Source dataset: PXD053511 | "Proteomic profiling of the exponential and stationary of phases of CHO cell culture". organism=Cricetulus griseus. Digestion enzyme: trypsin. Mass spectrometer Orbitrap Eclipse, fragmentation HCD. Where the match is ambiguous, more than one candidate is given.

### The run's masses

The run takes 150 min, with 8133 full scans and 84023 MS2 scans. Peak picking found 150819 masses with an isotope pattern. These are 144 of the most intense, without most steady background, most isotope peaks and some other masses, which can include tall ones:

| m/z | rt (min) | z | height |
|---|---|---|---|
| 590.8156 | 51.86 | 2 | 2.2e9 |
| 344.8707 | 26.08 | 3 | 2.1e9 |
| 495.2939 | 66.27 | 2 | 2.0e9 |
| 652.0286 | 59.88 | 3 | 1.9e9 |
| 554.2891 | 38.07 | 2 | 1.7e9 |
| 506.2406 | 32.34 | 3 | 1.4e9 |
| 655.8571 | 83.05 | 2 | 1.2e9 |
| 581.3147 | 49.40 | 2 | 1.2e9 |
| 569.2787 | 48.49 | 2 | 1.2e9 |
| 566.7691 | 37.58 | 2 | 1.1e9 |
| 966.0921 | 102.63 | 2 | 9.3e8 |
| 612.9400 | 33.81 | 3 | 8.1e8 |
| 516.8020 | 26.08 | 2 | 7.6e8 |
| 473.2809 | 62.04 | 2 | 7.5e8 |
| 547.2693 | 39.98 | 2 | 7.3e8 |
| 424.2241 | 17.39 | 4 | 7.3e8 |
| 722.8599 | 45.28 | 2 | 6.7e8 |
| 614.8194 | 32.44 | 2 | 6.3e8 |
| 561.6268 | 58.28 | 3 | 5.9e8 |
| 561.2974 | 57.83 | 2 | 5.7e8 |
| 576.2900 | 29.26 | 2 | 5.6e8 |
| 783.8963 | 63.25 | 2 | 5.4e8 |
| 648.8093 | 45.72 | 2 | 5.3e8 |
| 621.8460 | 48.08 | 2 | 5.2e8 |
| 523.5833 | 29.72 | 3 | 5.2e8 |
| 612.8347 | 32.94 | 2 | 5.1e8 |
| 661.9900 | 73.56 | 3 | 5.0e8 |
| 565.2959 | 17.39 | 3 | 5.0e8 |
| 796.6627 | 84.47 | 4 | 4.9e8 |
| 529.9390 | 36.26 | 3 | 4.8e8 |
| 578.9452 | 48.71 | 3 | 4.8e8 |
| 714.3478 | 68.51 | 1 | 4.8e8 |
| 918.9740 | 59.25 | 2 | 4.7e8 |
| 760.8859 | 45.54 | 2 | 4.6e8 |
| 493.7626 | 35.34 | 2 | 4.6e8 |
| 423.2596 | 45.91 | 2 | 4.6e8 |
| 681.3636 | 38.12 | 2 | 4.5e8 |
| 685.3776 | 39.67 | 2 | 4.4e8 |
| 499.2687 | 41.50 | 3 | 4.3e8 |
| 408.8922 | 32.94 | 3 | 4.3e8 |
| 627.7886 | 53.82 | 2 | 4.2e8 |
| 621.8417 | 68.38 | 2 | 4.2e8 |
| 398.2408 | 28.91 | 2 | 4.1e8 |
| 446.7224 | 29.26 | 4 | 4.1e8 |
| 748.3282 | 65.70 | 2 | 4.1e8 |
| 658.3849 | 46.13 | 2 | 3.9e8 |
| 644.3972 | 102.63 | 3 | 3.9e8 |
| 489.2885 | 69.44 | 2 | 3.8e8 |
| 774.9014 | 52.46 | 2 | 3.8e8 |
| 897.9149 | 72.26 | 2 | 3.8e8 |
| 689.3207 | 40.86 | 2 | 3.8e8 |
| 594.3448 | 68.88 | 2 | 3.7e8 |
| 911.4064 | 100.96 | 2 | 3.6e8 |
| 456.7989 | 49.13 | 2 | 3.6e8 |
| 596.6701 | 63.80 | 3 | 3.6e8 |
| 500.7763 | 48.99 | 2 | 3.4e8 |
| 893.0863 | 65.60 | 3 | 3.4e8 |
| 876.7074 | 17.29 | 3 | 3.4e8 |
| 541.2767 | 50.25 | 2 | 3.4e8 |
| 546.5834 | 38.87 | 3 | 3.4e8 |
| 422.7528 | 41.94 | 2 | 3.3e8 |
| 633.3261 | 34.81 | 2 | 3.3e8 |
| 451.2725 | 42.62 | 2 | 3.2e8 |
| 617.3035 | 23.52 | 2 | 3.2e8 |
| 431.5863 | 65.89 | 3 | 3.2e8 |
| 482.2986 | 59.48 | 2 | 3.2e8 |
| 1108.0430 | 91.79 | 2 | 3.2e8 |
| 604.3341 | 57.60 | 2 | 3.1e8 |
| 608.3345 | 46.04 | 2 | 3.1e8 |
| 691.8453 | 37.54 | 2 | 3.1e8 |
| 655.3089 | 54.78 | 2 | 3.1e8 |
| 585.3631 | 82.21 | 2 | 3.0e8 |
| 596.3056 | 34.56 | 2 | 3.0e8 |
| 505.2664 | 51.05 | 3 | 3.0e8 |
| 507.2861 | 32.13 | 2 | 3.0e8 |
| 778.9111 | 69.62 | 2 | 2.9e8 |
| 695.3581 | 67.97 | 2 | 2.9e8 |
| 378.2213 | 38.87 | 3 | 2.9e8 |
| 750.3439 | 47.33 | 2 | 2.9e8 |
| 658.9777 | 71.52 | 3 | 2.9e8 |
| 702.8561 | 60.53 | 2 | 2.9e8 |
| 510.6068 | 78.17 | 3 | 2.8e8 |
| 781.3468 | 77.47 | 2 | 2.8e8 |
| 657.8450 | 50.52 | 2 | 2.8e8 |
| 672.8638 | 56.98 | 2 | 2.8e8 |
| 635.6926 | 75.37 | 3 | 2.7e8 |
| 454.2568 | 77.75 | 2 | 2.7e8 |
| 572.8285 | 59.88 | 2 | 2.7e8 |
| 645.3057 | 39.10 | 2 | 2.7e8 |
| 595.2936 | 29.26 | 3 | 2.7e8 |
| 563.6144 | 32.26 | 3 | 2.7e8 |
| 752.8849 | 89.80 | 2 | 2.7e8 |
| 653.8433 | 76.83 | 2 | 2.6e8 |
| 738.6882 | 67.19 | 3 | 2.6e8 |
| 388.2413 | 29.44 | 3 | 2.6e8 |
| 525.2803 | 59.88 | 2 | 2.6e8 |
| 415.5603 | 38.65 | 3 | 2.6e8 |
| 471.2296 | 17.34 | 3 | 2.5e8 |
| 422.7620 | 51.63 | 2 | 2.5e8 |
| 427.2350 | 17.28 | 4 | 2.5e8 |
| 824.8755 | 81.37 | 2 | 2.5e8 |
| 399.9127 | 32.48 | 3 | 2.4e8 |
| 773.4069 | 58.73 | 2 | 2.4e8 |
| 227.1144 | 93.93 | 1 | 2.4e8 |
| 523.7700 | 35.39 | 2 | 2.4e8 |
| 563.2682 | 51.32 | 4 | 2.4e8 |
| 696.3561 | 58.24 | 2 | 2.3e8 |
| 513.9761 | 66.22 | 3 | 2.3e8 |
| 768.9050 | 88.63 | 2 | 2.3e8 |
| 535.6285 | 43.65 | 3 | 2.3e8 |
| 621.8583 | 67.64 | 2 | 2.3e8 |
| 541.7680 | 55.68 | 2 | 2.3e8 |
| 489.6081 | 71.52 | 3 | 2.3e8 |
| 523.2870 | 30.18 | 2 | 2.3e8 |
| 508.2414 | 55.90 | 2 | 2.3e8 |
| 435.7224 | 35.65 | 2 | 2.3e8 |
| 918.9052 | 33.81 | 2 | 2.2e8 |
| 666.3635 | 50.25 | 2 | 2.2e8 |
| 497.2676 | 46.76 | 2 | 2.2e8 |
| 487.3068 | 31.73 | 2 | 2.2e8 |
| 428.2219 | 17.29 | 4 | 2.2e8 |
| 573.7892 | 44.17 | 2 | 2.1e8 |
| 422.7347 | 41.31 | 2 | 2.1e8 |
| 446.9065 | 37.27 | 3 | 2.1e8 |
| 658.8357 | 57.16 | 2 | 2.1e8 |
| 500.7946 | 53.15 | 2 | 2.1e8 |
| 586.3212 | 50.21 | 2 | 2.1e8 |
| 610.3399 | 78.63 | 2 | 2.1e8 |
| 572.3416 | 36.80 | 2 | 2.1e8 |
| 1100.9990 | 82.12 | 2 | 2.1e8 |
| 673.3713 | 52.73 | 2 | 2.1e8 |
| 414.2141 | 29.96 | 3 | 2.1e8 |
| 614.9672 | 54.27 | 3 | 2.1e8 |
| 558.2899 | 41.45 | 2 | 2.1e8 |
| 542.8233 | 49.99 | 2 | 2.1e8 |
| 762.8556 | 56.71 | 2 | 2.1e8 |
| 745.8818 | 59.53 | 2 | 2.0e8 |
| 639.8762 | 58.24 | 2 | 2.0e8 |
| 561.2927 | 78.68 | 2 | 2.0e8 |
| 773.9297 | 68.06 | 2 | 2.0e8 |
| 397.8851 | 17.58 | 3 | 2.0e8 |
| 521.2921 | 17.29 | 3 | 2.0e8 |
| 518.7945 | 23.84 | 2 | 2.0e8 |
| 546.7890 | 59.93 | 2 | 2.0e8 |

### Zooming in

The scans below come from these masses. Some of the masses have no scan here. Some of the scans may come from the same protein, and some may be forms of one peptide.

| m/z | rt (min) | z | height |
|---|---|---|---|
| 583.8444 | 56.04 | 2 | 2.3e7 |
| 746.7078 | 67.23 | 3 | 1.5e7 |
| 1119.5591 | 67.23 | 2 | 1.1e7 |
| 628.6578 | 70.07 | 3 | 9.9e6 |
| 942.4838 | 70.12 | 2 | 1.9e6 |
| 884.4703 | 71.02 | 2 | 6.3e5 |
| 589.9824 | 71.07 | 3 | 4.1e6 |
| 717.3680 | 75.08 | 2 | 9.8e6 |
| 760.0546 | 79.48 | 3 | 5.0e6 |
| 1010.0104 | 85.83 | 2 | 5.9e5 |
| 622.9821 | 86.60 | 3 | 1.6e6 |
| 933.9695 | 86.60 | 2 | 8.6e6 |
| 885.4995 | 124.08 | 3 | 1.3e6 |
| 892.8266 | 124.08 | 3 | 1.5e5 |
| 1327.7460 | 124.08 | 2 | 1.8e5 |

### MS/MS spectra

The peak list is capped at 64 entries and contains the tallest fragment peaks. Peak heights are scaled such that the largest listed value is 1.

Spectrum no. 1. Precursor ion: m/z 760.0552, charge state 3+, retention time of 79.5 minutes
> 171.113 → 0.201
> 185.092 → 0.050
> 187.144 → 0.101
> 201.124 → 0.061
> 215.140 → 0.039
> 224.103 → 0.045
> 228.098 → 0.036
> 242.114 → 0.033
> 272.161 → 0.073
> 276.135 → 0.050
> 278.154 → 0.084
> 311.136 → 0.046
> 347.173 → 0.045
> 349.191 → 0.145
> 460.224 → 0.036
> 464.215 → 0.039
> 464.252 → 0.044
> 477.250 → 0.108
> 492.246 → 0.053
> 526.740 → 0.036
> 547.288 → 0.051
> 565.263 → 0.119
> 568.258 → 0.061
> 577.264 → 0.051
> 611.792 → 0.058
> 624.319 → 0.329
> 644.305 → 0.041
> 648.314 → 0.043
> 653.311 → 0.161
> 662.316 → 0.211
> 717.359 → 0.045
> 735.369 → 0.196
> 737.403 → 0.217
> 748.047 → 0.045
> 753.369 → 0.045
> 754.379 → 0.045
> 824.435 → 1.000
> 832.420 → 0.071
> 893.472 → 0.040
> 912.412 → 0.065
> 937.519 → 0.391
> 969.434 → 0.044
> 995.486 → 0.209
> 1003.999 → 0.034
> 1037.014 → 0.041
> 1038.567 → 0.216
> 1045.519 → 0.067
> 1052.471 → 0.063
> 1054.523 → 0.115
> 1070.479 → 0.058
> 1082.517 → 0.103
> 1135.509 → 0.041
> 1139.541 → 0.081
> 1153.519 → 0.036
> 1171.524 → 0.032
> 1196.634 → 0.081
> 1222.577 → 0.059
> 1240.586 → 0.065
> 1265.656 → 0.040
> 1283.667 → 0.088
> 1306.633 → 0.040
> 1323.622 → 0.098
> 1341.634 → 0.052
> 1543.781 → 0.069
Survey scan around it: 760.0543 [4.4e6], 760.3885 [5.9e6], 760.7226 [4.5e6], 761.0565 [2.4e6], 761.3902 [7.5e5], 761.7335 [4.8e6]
Possible peptides: {"AVTGYKDPYSGTTISLFQAMK": 0.99}
Source protein: Plectin (LOC113834516, A0A8C2MMF7)
Fragment ions: [(278.15, "y(2)"), (349.19, "y(3)"), (477.25, "y(4)"), (624.32, "y(5)"), (737.40, "y(6)"), (824.44, "y(7)"), (937.52, "y(8)"), (1038.57, "y(9)"), (1196.63, "y(11)"), (1283.67, "y(12)"), (1543.78, "y(14)"), (1004.00, "y(18)++"), (1054.52, "y(19)++"), (171.11, "b(2)"), (272.16, "b(3)"), (492.25, "b(5)"), (735.37, "b(7)"), (832.42, "b(8)"), (995.49, "b(9)"), (1082.52, "b(10)"), (1139.54, "b(11)"), (1240.59, "b(12)"), (1341.63, "b(13)"), (460.22, "y(4)-NH3"), (1265.66, "y(12)-H2O"), (1045.52, "y(19)-H2O++"), (717.36, "b(7)-H2O"), (1222.58, "b(12)-H2O"), (611.79, "b(12)-H2O++"), (1323.62, "b(13)-H2O"), (662.32, "b(13)-H2O++"), (464.25, "a(5)"), (754.38, "p-NH3+++"), (187.14, "int(TI-CO)"), (201.12, "int(VT)"), (215.14, "int(TI)"), (276.14, "int(FQ)"), (347.17, "int(FQA)"), (464.22, "int(GYKD)")]

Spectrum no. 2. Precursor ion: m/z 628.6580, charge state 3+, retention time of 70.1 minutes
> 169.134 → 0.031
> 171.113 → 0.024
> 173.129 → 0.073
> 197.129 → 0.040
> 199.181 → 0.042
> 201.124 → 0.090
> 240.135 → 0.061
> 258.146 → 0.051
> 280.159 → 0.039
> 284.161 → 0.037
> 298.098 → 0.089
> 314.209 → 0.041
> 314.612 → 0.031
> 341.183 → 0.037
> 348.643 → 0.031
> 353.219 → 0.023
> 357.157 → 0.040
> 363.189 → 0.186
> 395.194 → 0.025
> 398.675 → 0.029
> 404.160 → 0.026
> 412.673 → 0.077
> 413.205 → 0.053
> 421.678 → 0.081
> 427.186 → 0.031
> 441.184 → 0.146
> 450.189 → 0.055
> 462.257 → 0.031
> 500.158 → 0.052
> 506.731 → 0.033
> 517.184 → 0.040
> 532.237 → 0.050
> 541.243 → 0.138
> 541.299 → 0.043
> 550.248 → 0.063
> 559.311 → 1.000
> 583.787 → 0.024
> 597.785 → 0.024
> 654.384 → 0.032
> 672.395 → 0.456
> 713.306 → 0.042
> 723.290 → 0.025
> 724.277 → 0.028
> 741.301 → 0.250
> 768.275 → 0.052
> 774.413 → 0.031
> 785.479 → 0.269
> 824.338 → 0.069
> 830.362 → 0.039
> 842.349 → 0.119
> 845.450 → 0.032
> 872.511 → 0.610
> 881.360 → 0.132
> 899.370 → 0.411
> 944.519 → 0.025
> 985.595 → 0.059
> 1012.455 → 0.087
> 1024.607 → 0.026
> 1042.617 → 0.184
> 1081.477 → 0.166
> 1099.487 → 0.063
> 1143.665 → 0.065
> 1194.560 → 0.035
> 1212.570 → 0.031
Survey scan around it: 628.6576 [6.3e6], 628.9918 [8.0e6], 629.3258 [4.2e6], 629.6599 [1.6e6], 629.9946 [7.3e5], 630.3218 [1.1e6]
Possible peptides: {"C(cam)HSDQLTGLSLLPVSEK": 0.99}
Source protein: Plectin (LOC113834516, A0A8C2MMF7)
Fragment ions: [(363.19, "y(3)"), (462.26, "y(4)"), (559.31, "y(5)"), (280.16, "y(5)++"), (672.40, "y(6)"), (785.48, "y(7)"), (872.51, "y(8)"), (985.60, "y(9)"), (1042.62, "y(10)"), (1143.67, "y(11)"), (298.10, "b(2)"), (500.16, "b(4)"), (314.61, "b(5)++"), (741.30, "b(6)"), (842.35, "b(7)"), (421.68, "b(7)++"), (899.37, "b(8)"), (450.19, "b(8)++"), (1012.46, "b(9)"), (506.73, "b(9)++"), (1099.49, "b(10)"), (550.25, "b(10)++"), (1212.57, "b(11)"), (258.15, "y(2)-H2O"), (541.30, "y(5)-H2O"), (654.38, "y(6)-H2O"), (1024.61, "y(10)-H2O"), (723.29, "b(6)-H2O"), (724.28, "b(6)-NH3"), (824.34, "b(7)-H2O"), (412.67, "b(7)-H2O++"), (881.36, "b(8)-H2O"), (441.18, "b(8)-H2O++"), (1081.48, "b(10)-H2O"), (541.24, "b(10)-H2O++"), (1194.56, "b(11)-H2O"), (597.79, "b(11)-H2O++"), (713.31, "a(6)"), (169.13, "int(PV-CO)"), (171.11, "int(GL)"), (173.13, "int(LS-CO)"), (197.13, "int(PV)"), (201.12, "int(LS)"), (284.16, "int(PVS)"), (314.21, "int(LSL)"), (413.21, "int(PVSE)")]

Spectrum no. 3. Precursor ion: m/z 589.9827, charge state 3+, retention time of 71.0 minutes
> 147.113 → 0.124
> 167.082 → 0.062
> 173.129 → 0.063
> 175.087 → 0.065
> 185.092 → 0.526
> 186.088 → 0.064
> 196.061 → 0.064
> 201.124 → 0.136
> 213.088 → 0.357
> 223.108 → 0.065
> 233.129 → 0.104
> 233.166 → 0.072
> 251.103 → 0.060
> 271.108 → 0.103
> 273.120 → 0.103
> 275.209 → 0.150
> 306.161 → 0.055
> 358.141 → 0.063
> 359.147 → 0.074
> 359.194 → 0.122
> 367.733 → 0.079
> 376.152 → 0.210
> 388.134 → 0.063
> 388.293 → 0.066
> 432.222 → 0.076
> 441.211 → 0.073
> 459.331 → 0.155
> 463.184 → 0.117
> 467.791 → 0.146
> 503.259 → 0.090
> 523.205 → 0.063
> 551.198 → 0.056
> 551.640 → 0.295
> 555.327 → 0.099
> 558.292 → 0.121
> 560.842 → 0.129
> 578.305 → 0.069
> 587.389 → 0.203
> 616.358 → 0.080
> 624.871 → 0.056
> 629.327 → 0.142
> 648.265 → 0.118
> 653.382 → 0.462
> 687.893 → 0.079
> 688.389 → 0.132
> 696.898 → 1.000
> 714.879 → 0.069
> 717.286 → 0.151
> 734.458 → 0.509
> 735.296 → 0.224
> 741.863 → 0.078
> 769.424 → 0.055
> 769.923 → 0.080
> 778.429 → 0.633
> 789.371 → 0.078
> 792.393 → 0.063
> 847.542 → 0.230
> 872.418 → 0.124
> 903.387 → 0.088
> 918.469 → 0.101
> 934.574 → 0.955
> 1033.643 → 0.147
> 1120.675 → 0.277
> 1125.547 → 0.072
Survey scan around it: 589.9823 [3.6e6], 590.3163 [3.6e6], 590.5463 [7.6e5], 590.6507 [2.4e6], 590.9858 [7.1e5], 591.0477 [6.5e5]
Possible peptides: {"DPYSGQSVSLFQALKK": 0.99}
Source protein: Plectin (LOC113834516, A0A8C2MMF7)
Fragment ions: [(147.11, "y(1)"), (275.21, "y(2)"), (388.29, "y(3)"), (459.33, "y(4)"), (587.39, "y(5)"), (734.46, "y(6)"), (367.73, "y(6)++"), (847.54, "y(7)"), (934.57, "y(8)"), (467.79, "y(8)++"), (1033.64, "y(9)"), (1120.68, "y(10)"), (560.84, "y(10)++"), (624.87, "y(11)++"), (653.38, "y(12)++"), (696.90, "y(13)++"), (778.43, "y(14)++"), (551.64, "y(15)+++"), (213.09, "b(2)"), (376.15, "b(3)"), (463.18, "b(4)"), (648.27, "b(6)"), (735.30, "b(7)"), (616.36, "y(11)-NH3++"), (687.89, "y(13)-H2O++"), (688.39, "y(13)-NH3++"), (769.42, "y(14)-H2O++"), (769.92, "y(14)-NH3++"), (358.14, "b(3)-H2O"), (717.29, "b(7)-H2O"), (903.39, "b(9)-H2O"), (185.09, "a(2)"), (173.13, "int(SL-CO)"), (186.09, "int(GQ)"), (201.12, "int(SL)"), (223.11, "int(YS-CO)"), (251.10, "int(YS)"), (273.12, "int(SGQ)")]

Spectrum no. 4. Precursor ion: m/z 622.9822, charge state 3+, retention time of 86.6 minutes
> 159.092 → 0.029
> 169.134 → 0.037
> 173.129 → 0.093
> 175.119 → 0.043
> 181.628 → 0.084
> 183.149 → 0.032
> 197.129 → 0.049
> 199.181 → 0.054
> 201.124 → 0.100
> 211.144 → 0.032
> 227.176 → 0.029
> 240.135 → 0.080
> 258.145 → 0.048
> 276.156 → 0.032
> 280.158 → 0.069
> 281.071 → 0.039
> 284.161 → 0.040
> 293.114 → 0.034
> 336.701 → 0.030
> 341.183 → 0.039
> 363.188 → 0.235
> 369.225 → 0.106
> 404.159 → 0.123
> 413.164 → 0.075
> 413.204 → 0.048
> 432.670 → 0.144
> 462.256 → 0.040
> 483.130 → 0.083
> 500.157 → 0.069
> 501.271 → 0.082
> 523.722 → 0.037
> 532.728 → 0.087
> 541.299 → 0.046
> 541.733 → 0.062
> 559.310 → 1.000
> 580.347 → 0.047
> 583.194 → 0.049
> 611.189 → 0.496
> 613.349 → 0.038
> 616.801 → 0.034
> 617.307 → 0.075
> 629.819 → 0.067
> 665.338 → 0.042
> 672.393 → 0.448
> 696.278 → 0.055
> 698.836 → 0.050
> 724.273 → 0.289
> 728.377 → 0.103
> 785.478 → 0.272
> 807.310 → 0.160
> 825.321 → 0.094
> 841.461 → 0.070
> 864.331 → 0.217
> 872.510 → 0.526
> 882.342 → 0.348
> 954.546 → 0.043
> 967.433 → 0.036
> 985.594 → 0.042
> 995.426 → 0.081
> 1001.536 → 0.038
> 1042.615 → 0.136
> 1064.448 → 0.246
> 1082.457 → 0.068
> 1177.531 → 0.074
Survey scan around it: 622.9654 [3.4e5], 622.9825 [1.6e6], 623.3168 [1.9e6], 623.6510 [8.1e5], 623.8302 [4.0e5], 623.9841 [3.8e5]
Against scan 2, this peptide measures about 17.03 Da lighter. Shared peaks include scan 2's y(4), y(5), y(5)++, y(6), y(7), y(8), y(9) and y(10). Moved by the same mass, divided by the ion's charge: scan 2's b(2) to 281.07, b(4) to 483.13, b(6) to 724.27, b(7) to 825.32, b(7)++ to 413.16.
Possible peptides: {"C(pyrocam)HSDQLTGLSLLPVSEK": 0.75}
Source protein: Plectin (LOC113834516, A0A8C2MMF7), if the peptide is right
Fragment ions: [(276.16, "y(2)"), (363.19, "y(3)"), (462.26, "y(4)"), (559.31, "y(5)"), (280.16, "y(5)++"), (672.39, "y(6)"), (336.70, "y(6)++"), (785.48, "y(7)"), (872.51, "y(8)"), (985.59, "y(9)"), (1042.62, "y(10)"), (281.07, "b(2)"), (483.13, "b(4)"), (611.19, "b(5)"), (724.27, "b(6)"), (825.32, "b(7)"), (413.16, "b(7)++"), (882.34, "b(8)"), (995.43, "b(9)"), (1082.46, "b(10)"), (541.73, "b(10)++"), (258.15, "y(2)-H2O"), (541.30, "y(5)-H2O"), (807.31, "b(7)-H2O"), (404.16, "b(7)-H2O++"), (864.33, "b(8)-H2O"), (432.67, "b(8)-H2O++"), (1064.45, "b(10)-H2O"), (532.73, "b(10)-H2O++"), (1177.53, "b(11)-H2O"), (583.19, "a(5)"), (696.28, "a(6)"), (967.43, "a(9)"), (617.31, "p-NH3+++"), (169.13, "int(PV-CO)"), (173.13, "int(LS-CO)"), (183.15, "int(LP-CO)"), (197.13, "int(PV)"), (199.18, "int(LL-CO)"), (201.12, "int(LS)"), (211.14, "int(LP)"), (227.18, "int(LL)"), (284.16, "int(PVS)"), (413.20, "int(PVSE)")]

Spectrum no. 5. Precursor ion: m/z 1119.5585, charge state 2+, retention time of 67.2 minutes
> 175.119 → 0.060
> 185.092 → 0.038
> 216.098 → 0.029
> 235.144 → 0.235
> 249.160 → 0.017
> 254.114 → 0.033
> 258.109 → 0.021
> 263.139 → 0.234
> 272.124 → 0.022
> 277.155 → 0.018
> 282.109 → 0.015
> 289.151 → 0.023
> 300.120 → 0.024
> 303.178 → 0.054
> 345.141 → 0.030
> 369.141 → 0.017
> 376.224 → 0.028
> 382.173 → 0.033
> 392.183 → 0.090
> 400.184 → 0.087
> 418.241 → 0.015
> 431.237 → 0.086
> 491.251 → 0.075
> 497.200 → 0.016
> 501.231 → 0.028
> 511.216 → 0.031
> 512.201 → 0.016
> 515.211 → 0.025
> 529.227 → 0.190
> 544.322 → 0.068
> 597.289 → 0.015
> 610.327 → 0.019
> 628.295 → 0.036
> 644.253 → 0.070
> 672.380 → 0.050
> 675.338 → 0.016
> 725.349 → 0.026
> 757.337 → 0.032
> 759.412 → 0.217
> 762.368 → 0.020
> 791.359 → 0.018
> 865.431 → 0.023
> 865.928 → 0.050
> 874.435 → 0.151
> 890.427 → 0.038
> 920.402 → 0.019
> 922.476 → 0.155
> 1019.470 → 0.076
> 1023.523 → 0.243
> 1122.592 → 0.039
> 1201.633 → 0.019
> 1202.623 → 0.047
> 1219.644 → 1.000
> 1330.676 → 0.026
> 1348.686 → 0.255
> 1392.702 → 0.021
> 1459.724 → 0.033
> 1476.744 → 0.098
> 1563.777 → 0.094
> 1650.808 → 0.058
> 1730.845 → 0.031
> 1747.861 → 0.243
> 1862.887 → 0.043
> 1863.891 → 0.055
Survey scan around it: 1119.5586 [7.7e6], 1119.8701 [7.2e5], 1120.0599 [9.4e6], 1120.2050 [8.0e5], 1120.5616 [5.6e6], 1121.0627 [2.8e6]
Possible peptides: {"VYLDPSSQEPVTYSQLQQR": 0.99}
Source protein: Plectin (LOC113834516, A0A8C2MMF7)
Fragment ions: [(175.12, "y(1)"), (303.18, "y(2)"), (431.24, "y(3)"), (544.32, "y(4)"), (672.38, "y(5)"), (759.41, "y(6)"), (922.48, "y(7)"), (1023.52, "y(8)"), (1122.59, "y(9)"), (1219.64, "y(10)"), (610.33, "y(10)++"), (1348.69, "y(11)"), (1476.74, "y(12)"), (1563.78, "y(13)"), (1650.81, "y(14)"), (1747.86, "y(15)"), (874.44, "y(15)++"), (1862.89, "y(16)"), (263.14, "b(2)"), (376.22, "b(3)"), (491.25, "b(4)"), (675.34, "b(6)"), (762.37, "b(7)"), (890.43, "b(8)"), (1019.47, "b(9)"), (1201.63, "y(10)-H2O"), (1202.62, "y(10)-NH3"), (1330.68, "y(11)-H2O"), (1459.72, "y(12)-NH3"), (1730.85, "y(15)-NH3"), (865.43, "y(15)-H2O++"), (865.93, "y(15)-NH3++"), (235.14, "a(2)"), (185.09, "int(PS)"), (216.10, "int(SQ)"), (249.16, "int(YL-CO)"), (254.11, "int(PSS-H2O)"), (258.11, "int(QE)"), (272.12, "int(PSS)"), (277.16, "int(YL)"), (282.11, "int(DPS-H2O)"), (300.12, "int(DPS)"), (345.14, "int(SQE)"), (392.18, "int(YLD)"), (400.18, "int(PSSQ)"), (529.23, "int(PSSQE)"), (1863.89, "y(16) M+1")]

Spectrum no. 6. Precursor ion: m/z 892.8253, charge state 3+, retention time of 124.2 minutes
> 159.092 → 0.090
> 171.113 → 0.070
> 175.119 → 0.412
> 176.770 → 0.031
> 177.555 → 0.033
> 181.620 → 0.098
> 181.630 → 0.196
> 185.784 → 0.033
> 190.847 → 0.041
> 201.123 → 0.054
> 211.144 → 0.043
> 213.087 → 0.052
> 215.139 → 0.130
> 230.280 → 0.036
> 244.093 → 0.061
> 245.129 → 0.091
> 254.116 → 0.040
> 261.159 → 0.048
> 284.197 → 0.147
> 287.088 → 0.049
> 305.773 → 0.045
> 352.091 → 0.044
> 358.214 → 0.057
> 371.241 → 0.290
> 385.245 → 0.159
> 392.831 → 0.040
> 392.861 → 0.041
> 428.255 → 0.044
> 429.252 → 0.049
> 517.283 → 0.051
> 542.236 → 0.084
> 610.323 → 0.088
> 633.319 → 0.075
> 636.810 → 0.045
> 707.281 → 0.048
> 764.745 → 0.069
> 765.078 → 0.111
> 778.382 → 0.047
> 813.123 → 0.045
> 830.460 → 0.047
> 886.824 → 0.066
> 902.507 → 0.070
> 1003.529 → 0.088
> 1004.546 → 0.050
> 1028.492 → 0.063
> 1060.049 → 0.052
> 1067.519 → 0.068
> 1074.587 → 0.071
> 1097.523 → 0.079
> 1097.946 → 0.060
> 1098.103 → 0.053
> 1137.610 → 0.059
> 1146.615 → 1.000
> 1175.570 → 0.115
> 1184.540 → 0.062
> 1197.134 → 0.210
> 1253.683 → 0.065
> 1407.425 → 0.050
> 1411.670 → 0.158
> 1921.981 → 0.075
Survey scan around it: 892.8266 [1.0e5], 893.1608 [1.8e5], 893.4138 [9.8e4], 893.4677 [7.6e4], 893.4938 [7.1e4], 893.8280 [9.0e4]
Possible peptides: {"GLLTPSTATLLLEAQAATGFLVDPVR, carrying a sodium ion in place of a proton (+21.982 Da) at an undetermined site": 0.40}
Source protein: Plectin (LOC113834516, A0A8C2MMF7), if the peptide is right
Fragment ions: [(175.12, "y(1)"), (371.24, "y(3)"), (902.51, "y(8)"), (1074.59, "y(10)"), (1146.62, "y(22)++"), (1197.13, "y(23)++"), (1253.68, "y(24)++"), (171.11, "b(2)"), (284.20, "b(3)"), (385.25, "b(4)"), (1137.61, "y(22)-H2O++"), (886.82, "p-H2O+++"), (213.09, "int(DP)"), (215.14, "int(LT)"), (261.16, "int(FL)")]

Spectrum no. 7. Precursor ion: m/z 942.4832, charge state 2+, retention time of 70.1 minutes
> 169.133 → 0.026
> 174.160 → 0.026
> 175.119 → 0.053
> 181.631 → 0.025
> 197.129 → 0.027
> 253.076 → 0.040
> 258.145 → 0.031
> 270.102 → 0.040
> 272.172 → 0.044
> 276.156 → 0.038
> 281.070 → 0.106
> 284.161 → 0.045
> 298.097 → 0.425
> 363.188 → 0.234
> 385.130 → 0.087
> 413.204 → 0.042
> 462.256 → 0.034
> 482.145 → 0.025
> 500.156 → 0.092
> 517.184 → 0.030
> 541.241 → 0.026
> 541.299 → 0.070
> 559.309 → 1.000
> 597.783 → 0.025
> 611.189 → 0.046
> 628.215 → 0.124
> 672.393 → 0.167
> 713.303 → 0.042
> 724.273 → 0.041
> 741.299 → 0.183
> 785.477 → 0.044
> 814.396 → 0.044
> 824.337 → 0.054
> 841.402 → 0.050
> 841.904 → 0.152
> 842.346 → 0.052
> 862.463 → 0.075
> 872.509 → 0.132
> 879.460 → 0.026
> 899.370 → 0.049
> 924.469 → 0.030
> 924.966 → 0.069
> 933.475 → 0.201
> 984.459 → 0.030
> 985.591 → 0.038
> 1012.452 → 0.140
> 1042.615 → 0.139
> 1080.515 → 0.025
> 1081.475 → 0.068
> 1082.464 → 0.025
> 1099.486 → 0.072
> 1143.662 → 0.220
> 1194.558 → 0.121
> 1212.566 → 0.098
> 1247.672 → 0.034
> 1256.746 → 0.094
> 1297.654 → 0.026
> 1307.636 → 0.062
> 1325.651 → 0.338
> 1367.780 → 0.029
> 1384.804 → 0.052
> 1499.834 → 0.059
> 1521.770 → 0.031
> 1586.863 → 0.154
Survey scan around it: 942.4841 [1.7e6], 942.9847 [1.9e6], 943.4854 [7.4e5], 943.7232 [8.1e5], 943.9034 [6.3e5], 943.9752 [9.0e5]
The same neutral mass as scan 2, at another charge and at about the same time. Recurring here: that scan's y(4), y(5), y(6), y(7), y(8), y(9), y(10) and y(11).
Possible peptides: {"C(cam)HSDQLTGLSLLPVSEK": 0.99}
Source protein: Plectin (LOC113834516, A0A8C2MMF7)
Fragment ions: [(276.16, "y(2)"), (363.19, "y(3)"), (462.26, "y(4)"), (559.31, "y(5)"), (672.39, "y(6)"), (785.48, "y(7)"), (872.51, "y(8)"), (985.59, "y(9)"), (1042.62, "y(10)"), (1143.66, "y(11)"), (1256.75, "y(12)"), (1384.80, "y(13)"), (1499.83, "y(14)"), (1586.86, "y(15)"), (862.46, "y(16)++"), (298.10, "b(2)"), (385.13, "b(3)"), (500.16, "b(4)"), (628.22, "b(5)"), (741.30, "b(6)"), (842.35, "b(7)"), (899.37, "b(8)"), (1012.45, "b(9)"), (1099.49, "b(10)"), (1212.57, "b(11)"), (1325.65, "b(12)"), (1521.77, "b(14)"), (258.15, "y(2)-H2O"), (541.30, "y(5)-H2O"), (1367.78, "y(13)-NH3"), (482.15, "b(4)-H2O"), (611.19, "b(5)-NH3"), (724.27, "b(6)-NH3"), (824.34, "b(7)-H2O"), (1081.48, "b(10)-H2O"), (1082.46, "b(10)-NH3"), (541.24, "b(10)-H2O++"), (1194.56, "b(11)-H2O"), (597.78, "b(11)-H2O++"), (1307.64, "b(12)-H2O"), (270.10, "a(2)"), (713.30, "a(6)"), (984.46, "a(9)"), (1297.65, "a(12)"), (933.48, "p-H2O++"), (169.13, "int(PV-CO)"), (197.13, "int(PV)"), (284.16, "int(PVS)"), (413.20, "int(PVSE)")]

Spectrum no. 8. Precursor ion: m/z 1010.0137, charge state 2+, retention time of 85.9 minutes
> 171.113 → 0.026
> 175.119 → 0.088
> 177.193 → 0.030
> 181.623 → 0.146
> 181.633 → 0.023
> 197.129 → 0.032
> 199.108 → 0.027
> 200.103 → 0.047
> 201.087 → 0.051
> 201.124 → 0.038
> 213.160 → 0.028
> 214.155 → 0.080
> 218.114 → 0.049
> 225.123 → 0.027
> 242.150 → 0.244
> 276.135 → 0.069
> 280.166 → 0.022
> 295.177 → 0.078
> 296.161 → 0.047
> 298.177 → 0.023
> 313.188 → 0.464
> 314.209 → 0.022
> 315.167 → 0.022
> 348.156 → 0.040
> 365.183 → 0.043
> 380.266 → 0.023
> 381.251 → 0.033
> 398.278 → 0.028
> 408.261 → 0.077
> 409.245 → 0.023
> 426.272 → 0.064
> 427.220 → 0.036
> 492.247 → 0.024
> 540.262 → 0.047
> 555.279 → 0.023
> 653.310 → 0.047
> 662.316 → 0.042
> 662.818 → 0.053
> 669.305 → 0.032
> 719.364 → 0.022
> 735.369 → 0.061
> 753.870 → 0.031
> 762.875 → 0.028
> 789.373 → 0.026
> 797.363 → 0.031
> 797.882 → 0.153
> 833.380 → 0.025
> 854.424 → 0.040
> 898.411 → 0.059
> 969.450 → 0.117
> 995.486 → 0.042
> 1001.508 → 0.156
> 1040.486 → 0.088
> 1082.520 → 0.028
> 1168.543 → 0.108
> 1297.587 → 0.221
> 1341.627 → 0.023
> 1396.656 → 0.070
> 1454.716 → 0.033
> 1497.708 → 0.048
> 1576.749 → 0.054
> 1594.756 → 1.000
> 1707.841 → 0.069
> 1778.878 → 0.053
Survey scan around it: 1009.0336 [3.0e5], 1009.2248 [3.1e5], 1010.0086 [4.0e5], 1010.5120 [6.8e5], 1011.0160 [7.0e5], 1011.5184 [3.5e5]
Relative to scan 1, the neutral mass is about 259.13 Da lighter. Shared peaks include that scan's b(2), b(5), b(7), b(9), b(10) and b(13). Shifted by that mass: that scan's y(4) to 218.11 (y(2) here), y(5) to 365.18 (y(3) here).
Possible peptides: {"AVTGYKDPYSGTTISLFQA": 0.90}
Source protein: Plectin (LOC113834516, A0A8C2MMF7)
Fragment ions: [(218.11, "y(2)"), (365.18, "y(3)"), (171.11, "b(2)"), (492.25, "b(5)"), (735.37, "b(7)"), (995.49, "b(9)"), (1082.52, "b(10)"), (1341.63, "b(13)"), (1454.72, "b(14)"), (200.10, "y(2)-H2O"), (201.09, "y(2)-NH3"), (348.16, "y(3)-NH3"), (662.32, "b(13)-H2O++"), (662.82, "b(13)-H2O++ M+1")]

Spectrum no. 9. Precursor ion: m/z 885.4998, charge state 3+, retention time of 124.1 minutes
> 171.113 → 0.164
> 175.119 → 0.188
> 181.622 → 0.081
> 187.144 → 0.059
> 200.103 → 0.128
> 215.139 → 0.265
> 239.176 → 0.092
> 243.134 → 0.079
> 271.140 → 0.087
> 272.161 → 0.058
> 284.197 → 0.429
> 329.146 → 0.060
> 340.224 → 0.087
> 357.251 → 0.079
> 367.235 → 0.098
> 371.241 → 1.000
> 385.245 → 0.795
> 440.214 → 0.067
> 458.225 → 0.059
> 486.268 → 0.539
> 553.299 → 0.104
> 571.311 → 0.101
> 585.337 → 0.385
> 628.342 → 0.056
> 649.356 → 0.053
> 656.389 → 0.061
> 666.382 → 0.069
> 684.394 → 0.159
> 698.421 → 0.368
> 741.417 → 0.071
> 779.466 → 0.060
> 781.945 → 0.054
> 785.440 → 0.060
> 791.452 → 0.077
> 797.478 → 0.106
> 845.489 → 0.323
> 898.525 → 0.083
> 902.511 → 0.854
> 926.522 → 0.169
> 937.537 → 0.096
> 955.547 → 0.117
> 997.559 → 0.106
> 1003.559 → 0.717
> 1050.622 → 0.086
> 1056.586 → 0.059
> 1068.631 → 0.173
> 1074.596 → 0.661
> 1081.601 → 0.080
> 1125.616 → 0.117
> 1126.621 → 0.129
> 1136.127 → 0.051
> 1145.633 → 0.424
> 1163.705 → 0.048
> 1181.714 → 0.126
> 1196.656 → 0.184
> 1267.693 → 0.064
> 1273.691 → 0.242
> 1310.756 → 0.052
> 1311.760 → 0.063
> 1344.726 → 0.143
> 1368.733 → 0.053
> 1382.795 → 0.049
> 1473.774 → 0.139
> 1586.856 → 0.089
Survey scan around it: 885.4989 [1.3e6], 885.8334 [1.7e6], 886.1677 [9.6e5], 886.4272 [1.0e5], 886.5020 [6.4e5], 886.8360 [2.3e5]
Possible peptides: {"GLLTPSTATLLLEAQAATGFLVDPVR": 0.99}
Source protein: Plectin (LOC113834516, A0A8C2MMF7)
Fragment ions: [(175.12, "y(1)"), (371.24, "y(3)"), (486.27, "y(4)"), (585.34, "y(5)"), (698.42, "y(6)"), (845.49, "y(7)"), (902.51, "y(8)"), (1003.56, "y(9)"), (1074.60, "y(10)"), (1145.63, "y(11)"), (1273.69, "y(12)"), (1344.73, "y(13)"), (1473.77, "y(14)"), (1586.86, "y(15)"), (171.11, "b(2)"), (284.20, "b(3)"), (385.25, "b(4)"), (741.42, "b(8)"), (955.55, "b(10)"), (1068.63, "b(11)"), (1181.71, "b(12)"), (1310.76, "b(13)"), (1056.59, "y(10)-H2O"), (628.34, "y(12)-H2O++"), (1126.62, "y(22)-H2O++"), (367.24, "b(4)-H2O"), (937.54, "b(10)-H2O"), (1050.62, "b(11)-H2O"), (1163.71, "b(12)-H2O"), (357.25, "a(4)"), (187.14, "int(LT-CO)"), (200.10, "int(AQ)"), (215.14, "int(LT)"), (243.13, "int(LE)"), (271.14, "int(AQA)"), (329.15, "int(EAQ)"), (458.23, "int(PSTAT)"), (571.31, "int(PSTATL)"), (1311.76, "b(13) M+1")]

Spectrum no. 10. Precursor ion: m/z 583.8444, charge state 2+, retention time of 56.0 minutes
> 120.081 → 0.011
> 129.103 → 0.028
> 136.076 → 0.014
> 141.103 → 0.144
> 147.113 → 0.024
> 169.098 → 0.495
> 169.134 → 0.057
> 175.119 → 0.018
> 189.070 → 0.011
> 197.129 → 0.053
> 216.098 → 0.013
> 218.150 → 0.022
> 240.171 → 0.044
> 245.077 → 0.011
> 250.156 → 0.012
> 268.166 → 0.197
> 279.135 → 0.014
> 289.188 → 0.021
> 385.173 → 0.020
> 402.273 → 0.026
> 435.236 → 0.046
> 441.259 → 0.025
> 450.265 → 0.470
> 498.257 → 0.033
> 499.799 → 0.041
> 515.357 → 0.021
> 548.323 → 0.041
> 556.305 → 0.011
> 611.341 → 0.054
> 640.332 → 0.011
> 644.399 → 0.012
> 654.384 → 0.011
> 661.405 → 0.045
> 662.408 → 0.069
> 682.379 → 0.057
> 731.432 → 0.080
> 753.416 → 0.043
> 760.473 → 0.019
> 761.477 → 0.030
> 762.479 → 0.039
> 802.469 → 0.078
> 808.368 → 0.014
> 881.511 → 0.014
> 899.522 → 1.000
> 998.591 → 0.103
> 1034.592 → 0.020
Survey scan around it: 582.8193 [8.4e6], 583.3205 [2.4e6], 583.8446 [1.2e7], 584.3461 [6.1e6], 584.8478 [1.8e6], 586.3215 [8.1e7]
Possible peptides: {"APVPASELLAAK": 0.99}
Source protein: Plectin (LOC113834516, A0A8C2MMF7)
Fragment ions: [(147.11, "y(1)"), (218.15, "y(2)"), (289.19, "y(3)"), (402.27, "y(4)"), (515.36, "y(5)"), (644.40, "y(6)"), (731.43, "y(7)"), (802.47, "y(8)"), (899.52, "y(9)"), (450.27, "y(9)++"), (998.59, "y(10)"), (499.80, "y(10)++"), (548.32, "y(11)++"), (169.10, "b(2)"), (268.17, "b(3)"), (129.10, "y(1)-H2O"), (881.51, "y(9)-H2O"), (441.26, "y(9)-H2O++"), (250.16, "b(3)-H2O"), (141.10, "a(2)"), (240.17, "a(3)"), (169.13, "int(PV-CO)"), (197.13, "int(PV)"), (385.17, "int(PASE)"), (498.26, "int(PASEL)"), (611.34, "int(PASELL)")]

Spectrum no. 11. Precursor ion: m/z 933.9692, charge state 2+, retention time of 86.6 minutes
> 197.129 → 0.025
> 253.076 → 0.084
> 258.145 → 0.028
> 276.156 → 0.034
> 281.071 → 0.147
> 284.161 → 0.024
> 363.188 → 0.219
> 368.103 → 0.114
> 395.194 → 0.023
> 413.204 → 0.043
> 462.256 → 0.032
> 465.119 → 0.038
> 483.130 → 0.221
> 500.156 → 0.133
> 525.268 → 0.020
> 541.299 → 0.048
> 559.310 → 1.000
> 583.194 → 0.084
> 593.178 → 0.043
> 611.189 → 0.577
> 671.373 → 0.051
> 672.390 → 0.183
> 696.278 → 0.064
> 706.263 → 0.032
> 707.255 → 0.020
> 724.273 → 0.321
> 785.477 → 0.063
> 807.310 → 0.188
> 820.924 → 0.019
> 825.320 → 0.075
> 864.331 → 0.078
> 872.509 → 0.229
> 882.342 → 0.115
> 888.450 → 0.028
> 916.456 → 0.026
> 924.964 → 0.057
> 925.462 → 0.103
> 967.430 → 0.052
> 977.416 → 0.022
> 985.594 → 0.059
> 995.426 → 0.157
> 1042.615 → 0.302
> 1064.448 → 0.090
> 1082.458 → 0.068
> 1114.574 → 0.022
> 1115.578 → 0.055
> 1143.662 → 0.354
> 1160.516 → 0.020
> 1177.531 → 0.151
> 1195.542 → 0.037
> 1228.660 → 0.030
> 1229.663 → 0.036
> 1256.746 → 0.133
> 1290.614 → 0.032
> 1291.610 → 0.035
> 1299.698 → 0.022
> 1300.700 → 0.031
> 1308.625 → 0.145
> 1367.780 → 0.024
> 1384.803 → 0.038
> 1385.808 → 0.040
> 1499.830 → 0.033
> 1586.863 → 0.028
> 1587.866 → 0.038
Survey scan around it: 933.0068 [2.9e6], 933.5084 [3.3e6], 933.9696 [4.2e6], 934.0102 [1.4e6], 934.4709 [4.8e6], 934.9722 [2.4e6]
Compared with scan 7, this peptide measures about 17.03 Da lighter. Shared peaks include scan 7's y(8), y(9), y(10), y(11), y(12), y(13), y(14) and y(15). Moved by the same mass: that scan's b(2) to 281.07, b(3) to 368.10, b(4) to 483.13, b(5) to 611.19, b(6) to 724.27.
Possible peptides: {"C(pyrocam)HSDQLTGLSLLPVSEK": 0.75}
Source protein: Plectin (LOC113834516, A0A8C2MMF7), if the peptide is right
Fragment ions: [(276.16, "y(2)"), (363.19, "y(3)"), (462.26, "y(4)"), (559.31, "y(5)"), (672.39, "y(6)"), (785.48, "y(7)"), (872.51, "y(8)"), (985.59, "y(9)"), (1042.62, "y(10)"), (1143.66, "y(11)"), (1256.75, "y(12)"), (1384.80, "y(13)"), (1499.83, "y(14)"), (1586.86, "y(15)"), (281.07, "b(2)"), (368.10, "b(3)"), (483.13, "b(4)"), (611.19, "b(5)"), (724.27, "b(6)"), (825.32, "b(7)"), (882.34, "b(8)"), (995.43, "b(9)"), (1082.46, "b(10)"), (1195.54, "b(11)"), (1308.63, "b(12)"), (258.15, "y(2)-H2O"), (541.30, "y(5)-H2O"), (1367.78, "y(13)-NH3"), (465.12, "b(4)-H2O"), (593.18, "b(5)-H2O"), (706.26, "b(6)-H2O"), (807.31, "b(7)-H2O"), (864.33, "b(8)-H2O"), (977.42, "b(9)-H2O"), (1064.45, "b(10)-H2O"), (1177.53, "b(11)-H2O"), (1290.61, "b(12)-H2O"), (1291.61, "b(12)-NH3"), (253.08, "a(2)"), (583.19, "a(5)"), (696.28, "a(6)"), (967.43, "a(9)"), (924.96, "p-H2O++"), (925.46, "p-NH3++"), (197.13, "int(PV)"), (284.16, "int(PVS)"), (413.20, "int(PVSE)"), (1385.81, "y(13) M+1"), (1587.87, "y(15) M+1")]

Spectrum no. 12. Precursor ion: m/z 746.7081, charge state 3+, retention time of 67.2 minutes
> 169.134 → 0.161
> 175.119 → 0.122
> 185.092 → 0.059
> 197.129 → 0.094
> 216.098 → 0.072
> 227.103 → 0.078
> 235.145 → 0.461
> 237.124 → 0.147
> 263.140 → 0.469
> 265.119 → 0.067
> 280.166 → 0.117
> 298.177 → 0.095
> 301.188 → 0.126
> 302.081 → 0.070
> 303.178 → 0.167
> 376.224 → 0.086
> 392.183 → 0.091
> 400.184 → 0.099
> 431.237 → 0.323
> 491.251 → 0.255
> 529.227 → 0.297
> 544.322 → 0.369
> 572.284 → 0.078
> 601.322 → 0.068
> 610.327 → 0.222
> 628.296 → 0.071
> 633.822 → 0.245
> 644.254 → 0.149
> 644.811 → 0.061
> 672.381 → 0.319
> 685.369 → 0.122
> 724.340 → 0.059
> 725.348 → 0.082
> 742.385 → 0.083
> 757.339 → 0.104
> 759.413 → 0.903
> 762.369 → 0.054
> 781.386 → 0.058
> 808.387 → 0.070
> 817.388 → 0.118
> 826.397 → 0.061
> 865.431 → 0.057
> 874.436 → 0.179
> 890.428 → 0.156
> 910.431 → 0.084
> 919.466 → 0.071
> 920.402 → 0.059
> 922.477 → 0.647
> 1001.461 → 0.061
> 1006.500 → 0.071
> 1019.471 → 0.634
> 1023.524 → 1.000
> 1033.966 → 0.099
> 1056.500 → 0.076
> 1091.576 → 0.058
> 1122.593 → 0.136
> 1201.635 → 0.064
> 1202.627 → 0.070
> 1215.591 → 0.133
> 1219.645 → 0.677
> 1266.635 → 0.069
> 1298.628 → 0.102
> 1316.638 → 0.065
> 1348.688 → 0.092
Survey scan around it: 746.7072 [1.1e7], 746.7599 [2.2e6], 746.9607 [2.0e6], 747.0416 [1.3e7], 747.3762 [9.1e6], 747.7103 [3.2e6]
The same neutral mass as scan 5, in a different charge state and at about the same time. Shared peaks include that scan's y(6), y(7), y(8), y(9), y(10), y(10)++, y(11) and y(15)++.
Possible peptides: {"VYLDPSSQEPVTYSQLQQR": 0.99}
Source protein: Plectin (LOC113834516, A0A8C2MMF7)
Fragment ions: [(175.12, "y(1)"), (303.18, "y(2)"), (431.24, "y(3)"), (544.32, "y(4)"), (672.38, "y(5)"), (759.41, "y(6)"), (922.48, "y(7)"), (1023.52, "y(8)"), (1122.59, "y(9)"), (1219.65, "y(10)"), (610.33, "y(10)++"), (1348.69, "y(11)"), (874.44, "y(15)++"), (263.14, "b(2)"), (376.22, "b(3)"), (491.25, "b(4)"), (762.37, "b(7)"), (890.43, "b(8)"), (1019.47, "b(9)"), (1215.59, "b(11)"), (1316.64, "b(12)"), (742.39, "y(6)-NH3"), (1006.50, "y(8)-NH3"), (1201.64, "y(10)-H2O"), (1202.63, "y(10)-NH3"), (601.32, "y(10)-H2O++"), (865.43, "y(15)-H2O++"), (1001.46, "b(9)-H2O"), (1298.63, "b(12)-H2O"), (235.15, "a(2)"), (169.13, "int(PV-CO)"), (185.09, "int(PS)"), (197.13, "int(PV)"), (216.10, "int(SQ)"), (227.10, "int(EP)"), (237.12, "int(TY-CO)"), (265.12, "int(TY)"), (280.17, "int(PVT-H2O)"), (298.18, "int(PVT)"), (392.18, "int(YLD)"), (400.18, "int(PSSQ)"), (529.23, "int(PSSQE)")]

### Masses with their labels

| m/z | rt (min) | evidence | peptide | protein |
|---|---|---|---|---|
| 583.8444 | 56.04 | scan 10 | APVPASELLAAK | Plectin (A0A8C2MMF7) |
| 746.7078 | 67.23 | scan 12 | VYLDPSSQEPVTYSQLQQR | Plectin (A0A8C2MMF7) |
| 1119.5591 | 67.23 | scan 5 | VYLDPSSQEPVTYSQLQQR | Plectin (A0A8C2MMF7) |
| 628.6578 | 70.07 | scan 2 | C(cam)HSDQLTGLSLLPVSEK | Plectin (A0A8C2MMF7) |
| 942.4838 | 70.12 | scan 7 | C(cam)HSDQLTGLSLLPVSEK | Plectin (A0A8C2MMF7) |
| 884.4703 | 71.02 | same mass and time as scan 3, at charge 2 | DPYSGQSVSLFQALKK | Plectin (A0A8C2MMF7) |
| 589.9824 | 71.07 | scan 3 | DPYSGQSVSLFQALKK | Plectin (A0A8C2MMF7) |
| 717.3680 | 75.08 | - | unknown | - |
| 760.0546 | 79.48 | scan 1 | AVTGYKDPYSGTTISLFQAMK | Plectin (A0A8C2MMF7) |
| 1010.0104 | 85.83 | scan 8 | AVTGYKDPYSGTTISLFQA | Plectin (A0A8C2MMF7) |
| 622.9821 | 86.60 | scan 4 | C(pyrocam)HSDQLTGLSLLPVSEK (uncertain) | Plectin (A0A8C2MMF7), if the peptide is right |
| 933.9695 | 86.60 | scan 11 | C(pyrocam)HSDQLTGLSLLPVSEK (uncertain) | Plectin (A0A8C2MMF7), if the peptide is right |
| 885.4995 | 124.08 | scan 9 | GLLTPSTATLLLEAQAATGFLVDPVR | Plectin (A0A8C2MMF7) |
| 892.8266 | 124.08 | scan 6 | GLLTPSTATLLLEAQAATGFLVDPVR + a sodium ion in place of a proton (+21.982 Da) (site open) (only a guess) | Plectin (A0A8C2MMF7), if the peptide is right |
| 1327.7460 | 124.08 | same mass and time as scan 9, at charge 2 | GLLTPSTATLLLEAQAATGFLVDPVR | Plectin (A0A8C2MMF7) |

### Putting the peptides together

- Scans 1, 2, 3, 5, 7, 8, 9, 10 and 12: 7 peptides of Plectin (LOC113834516, A0A8C2MMF7). These scans cover residues 3252-3267, 3325-3360, 3455-3466, 3523-3548 and 3577-3597 of its 4692 residues. Scans 4, 6 and 11 may belong here too.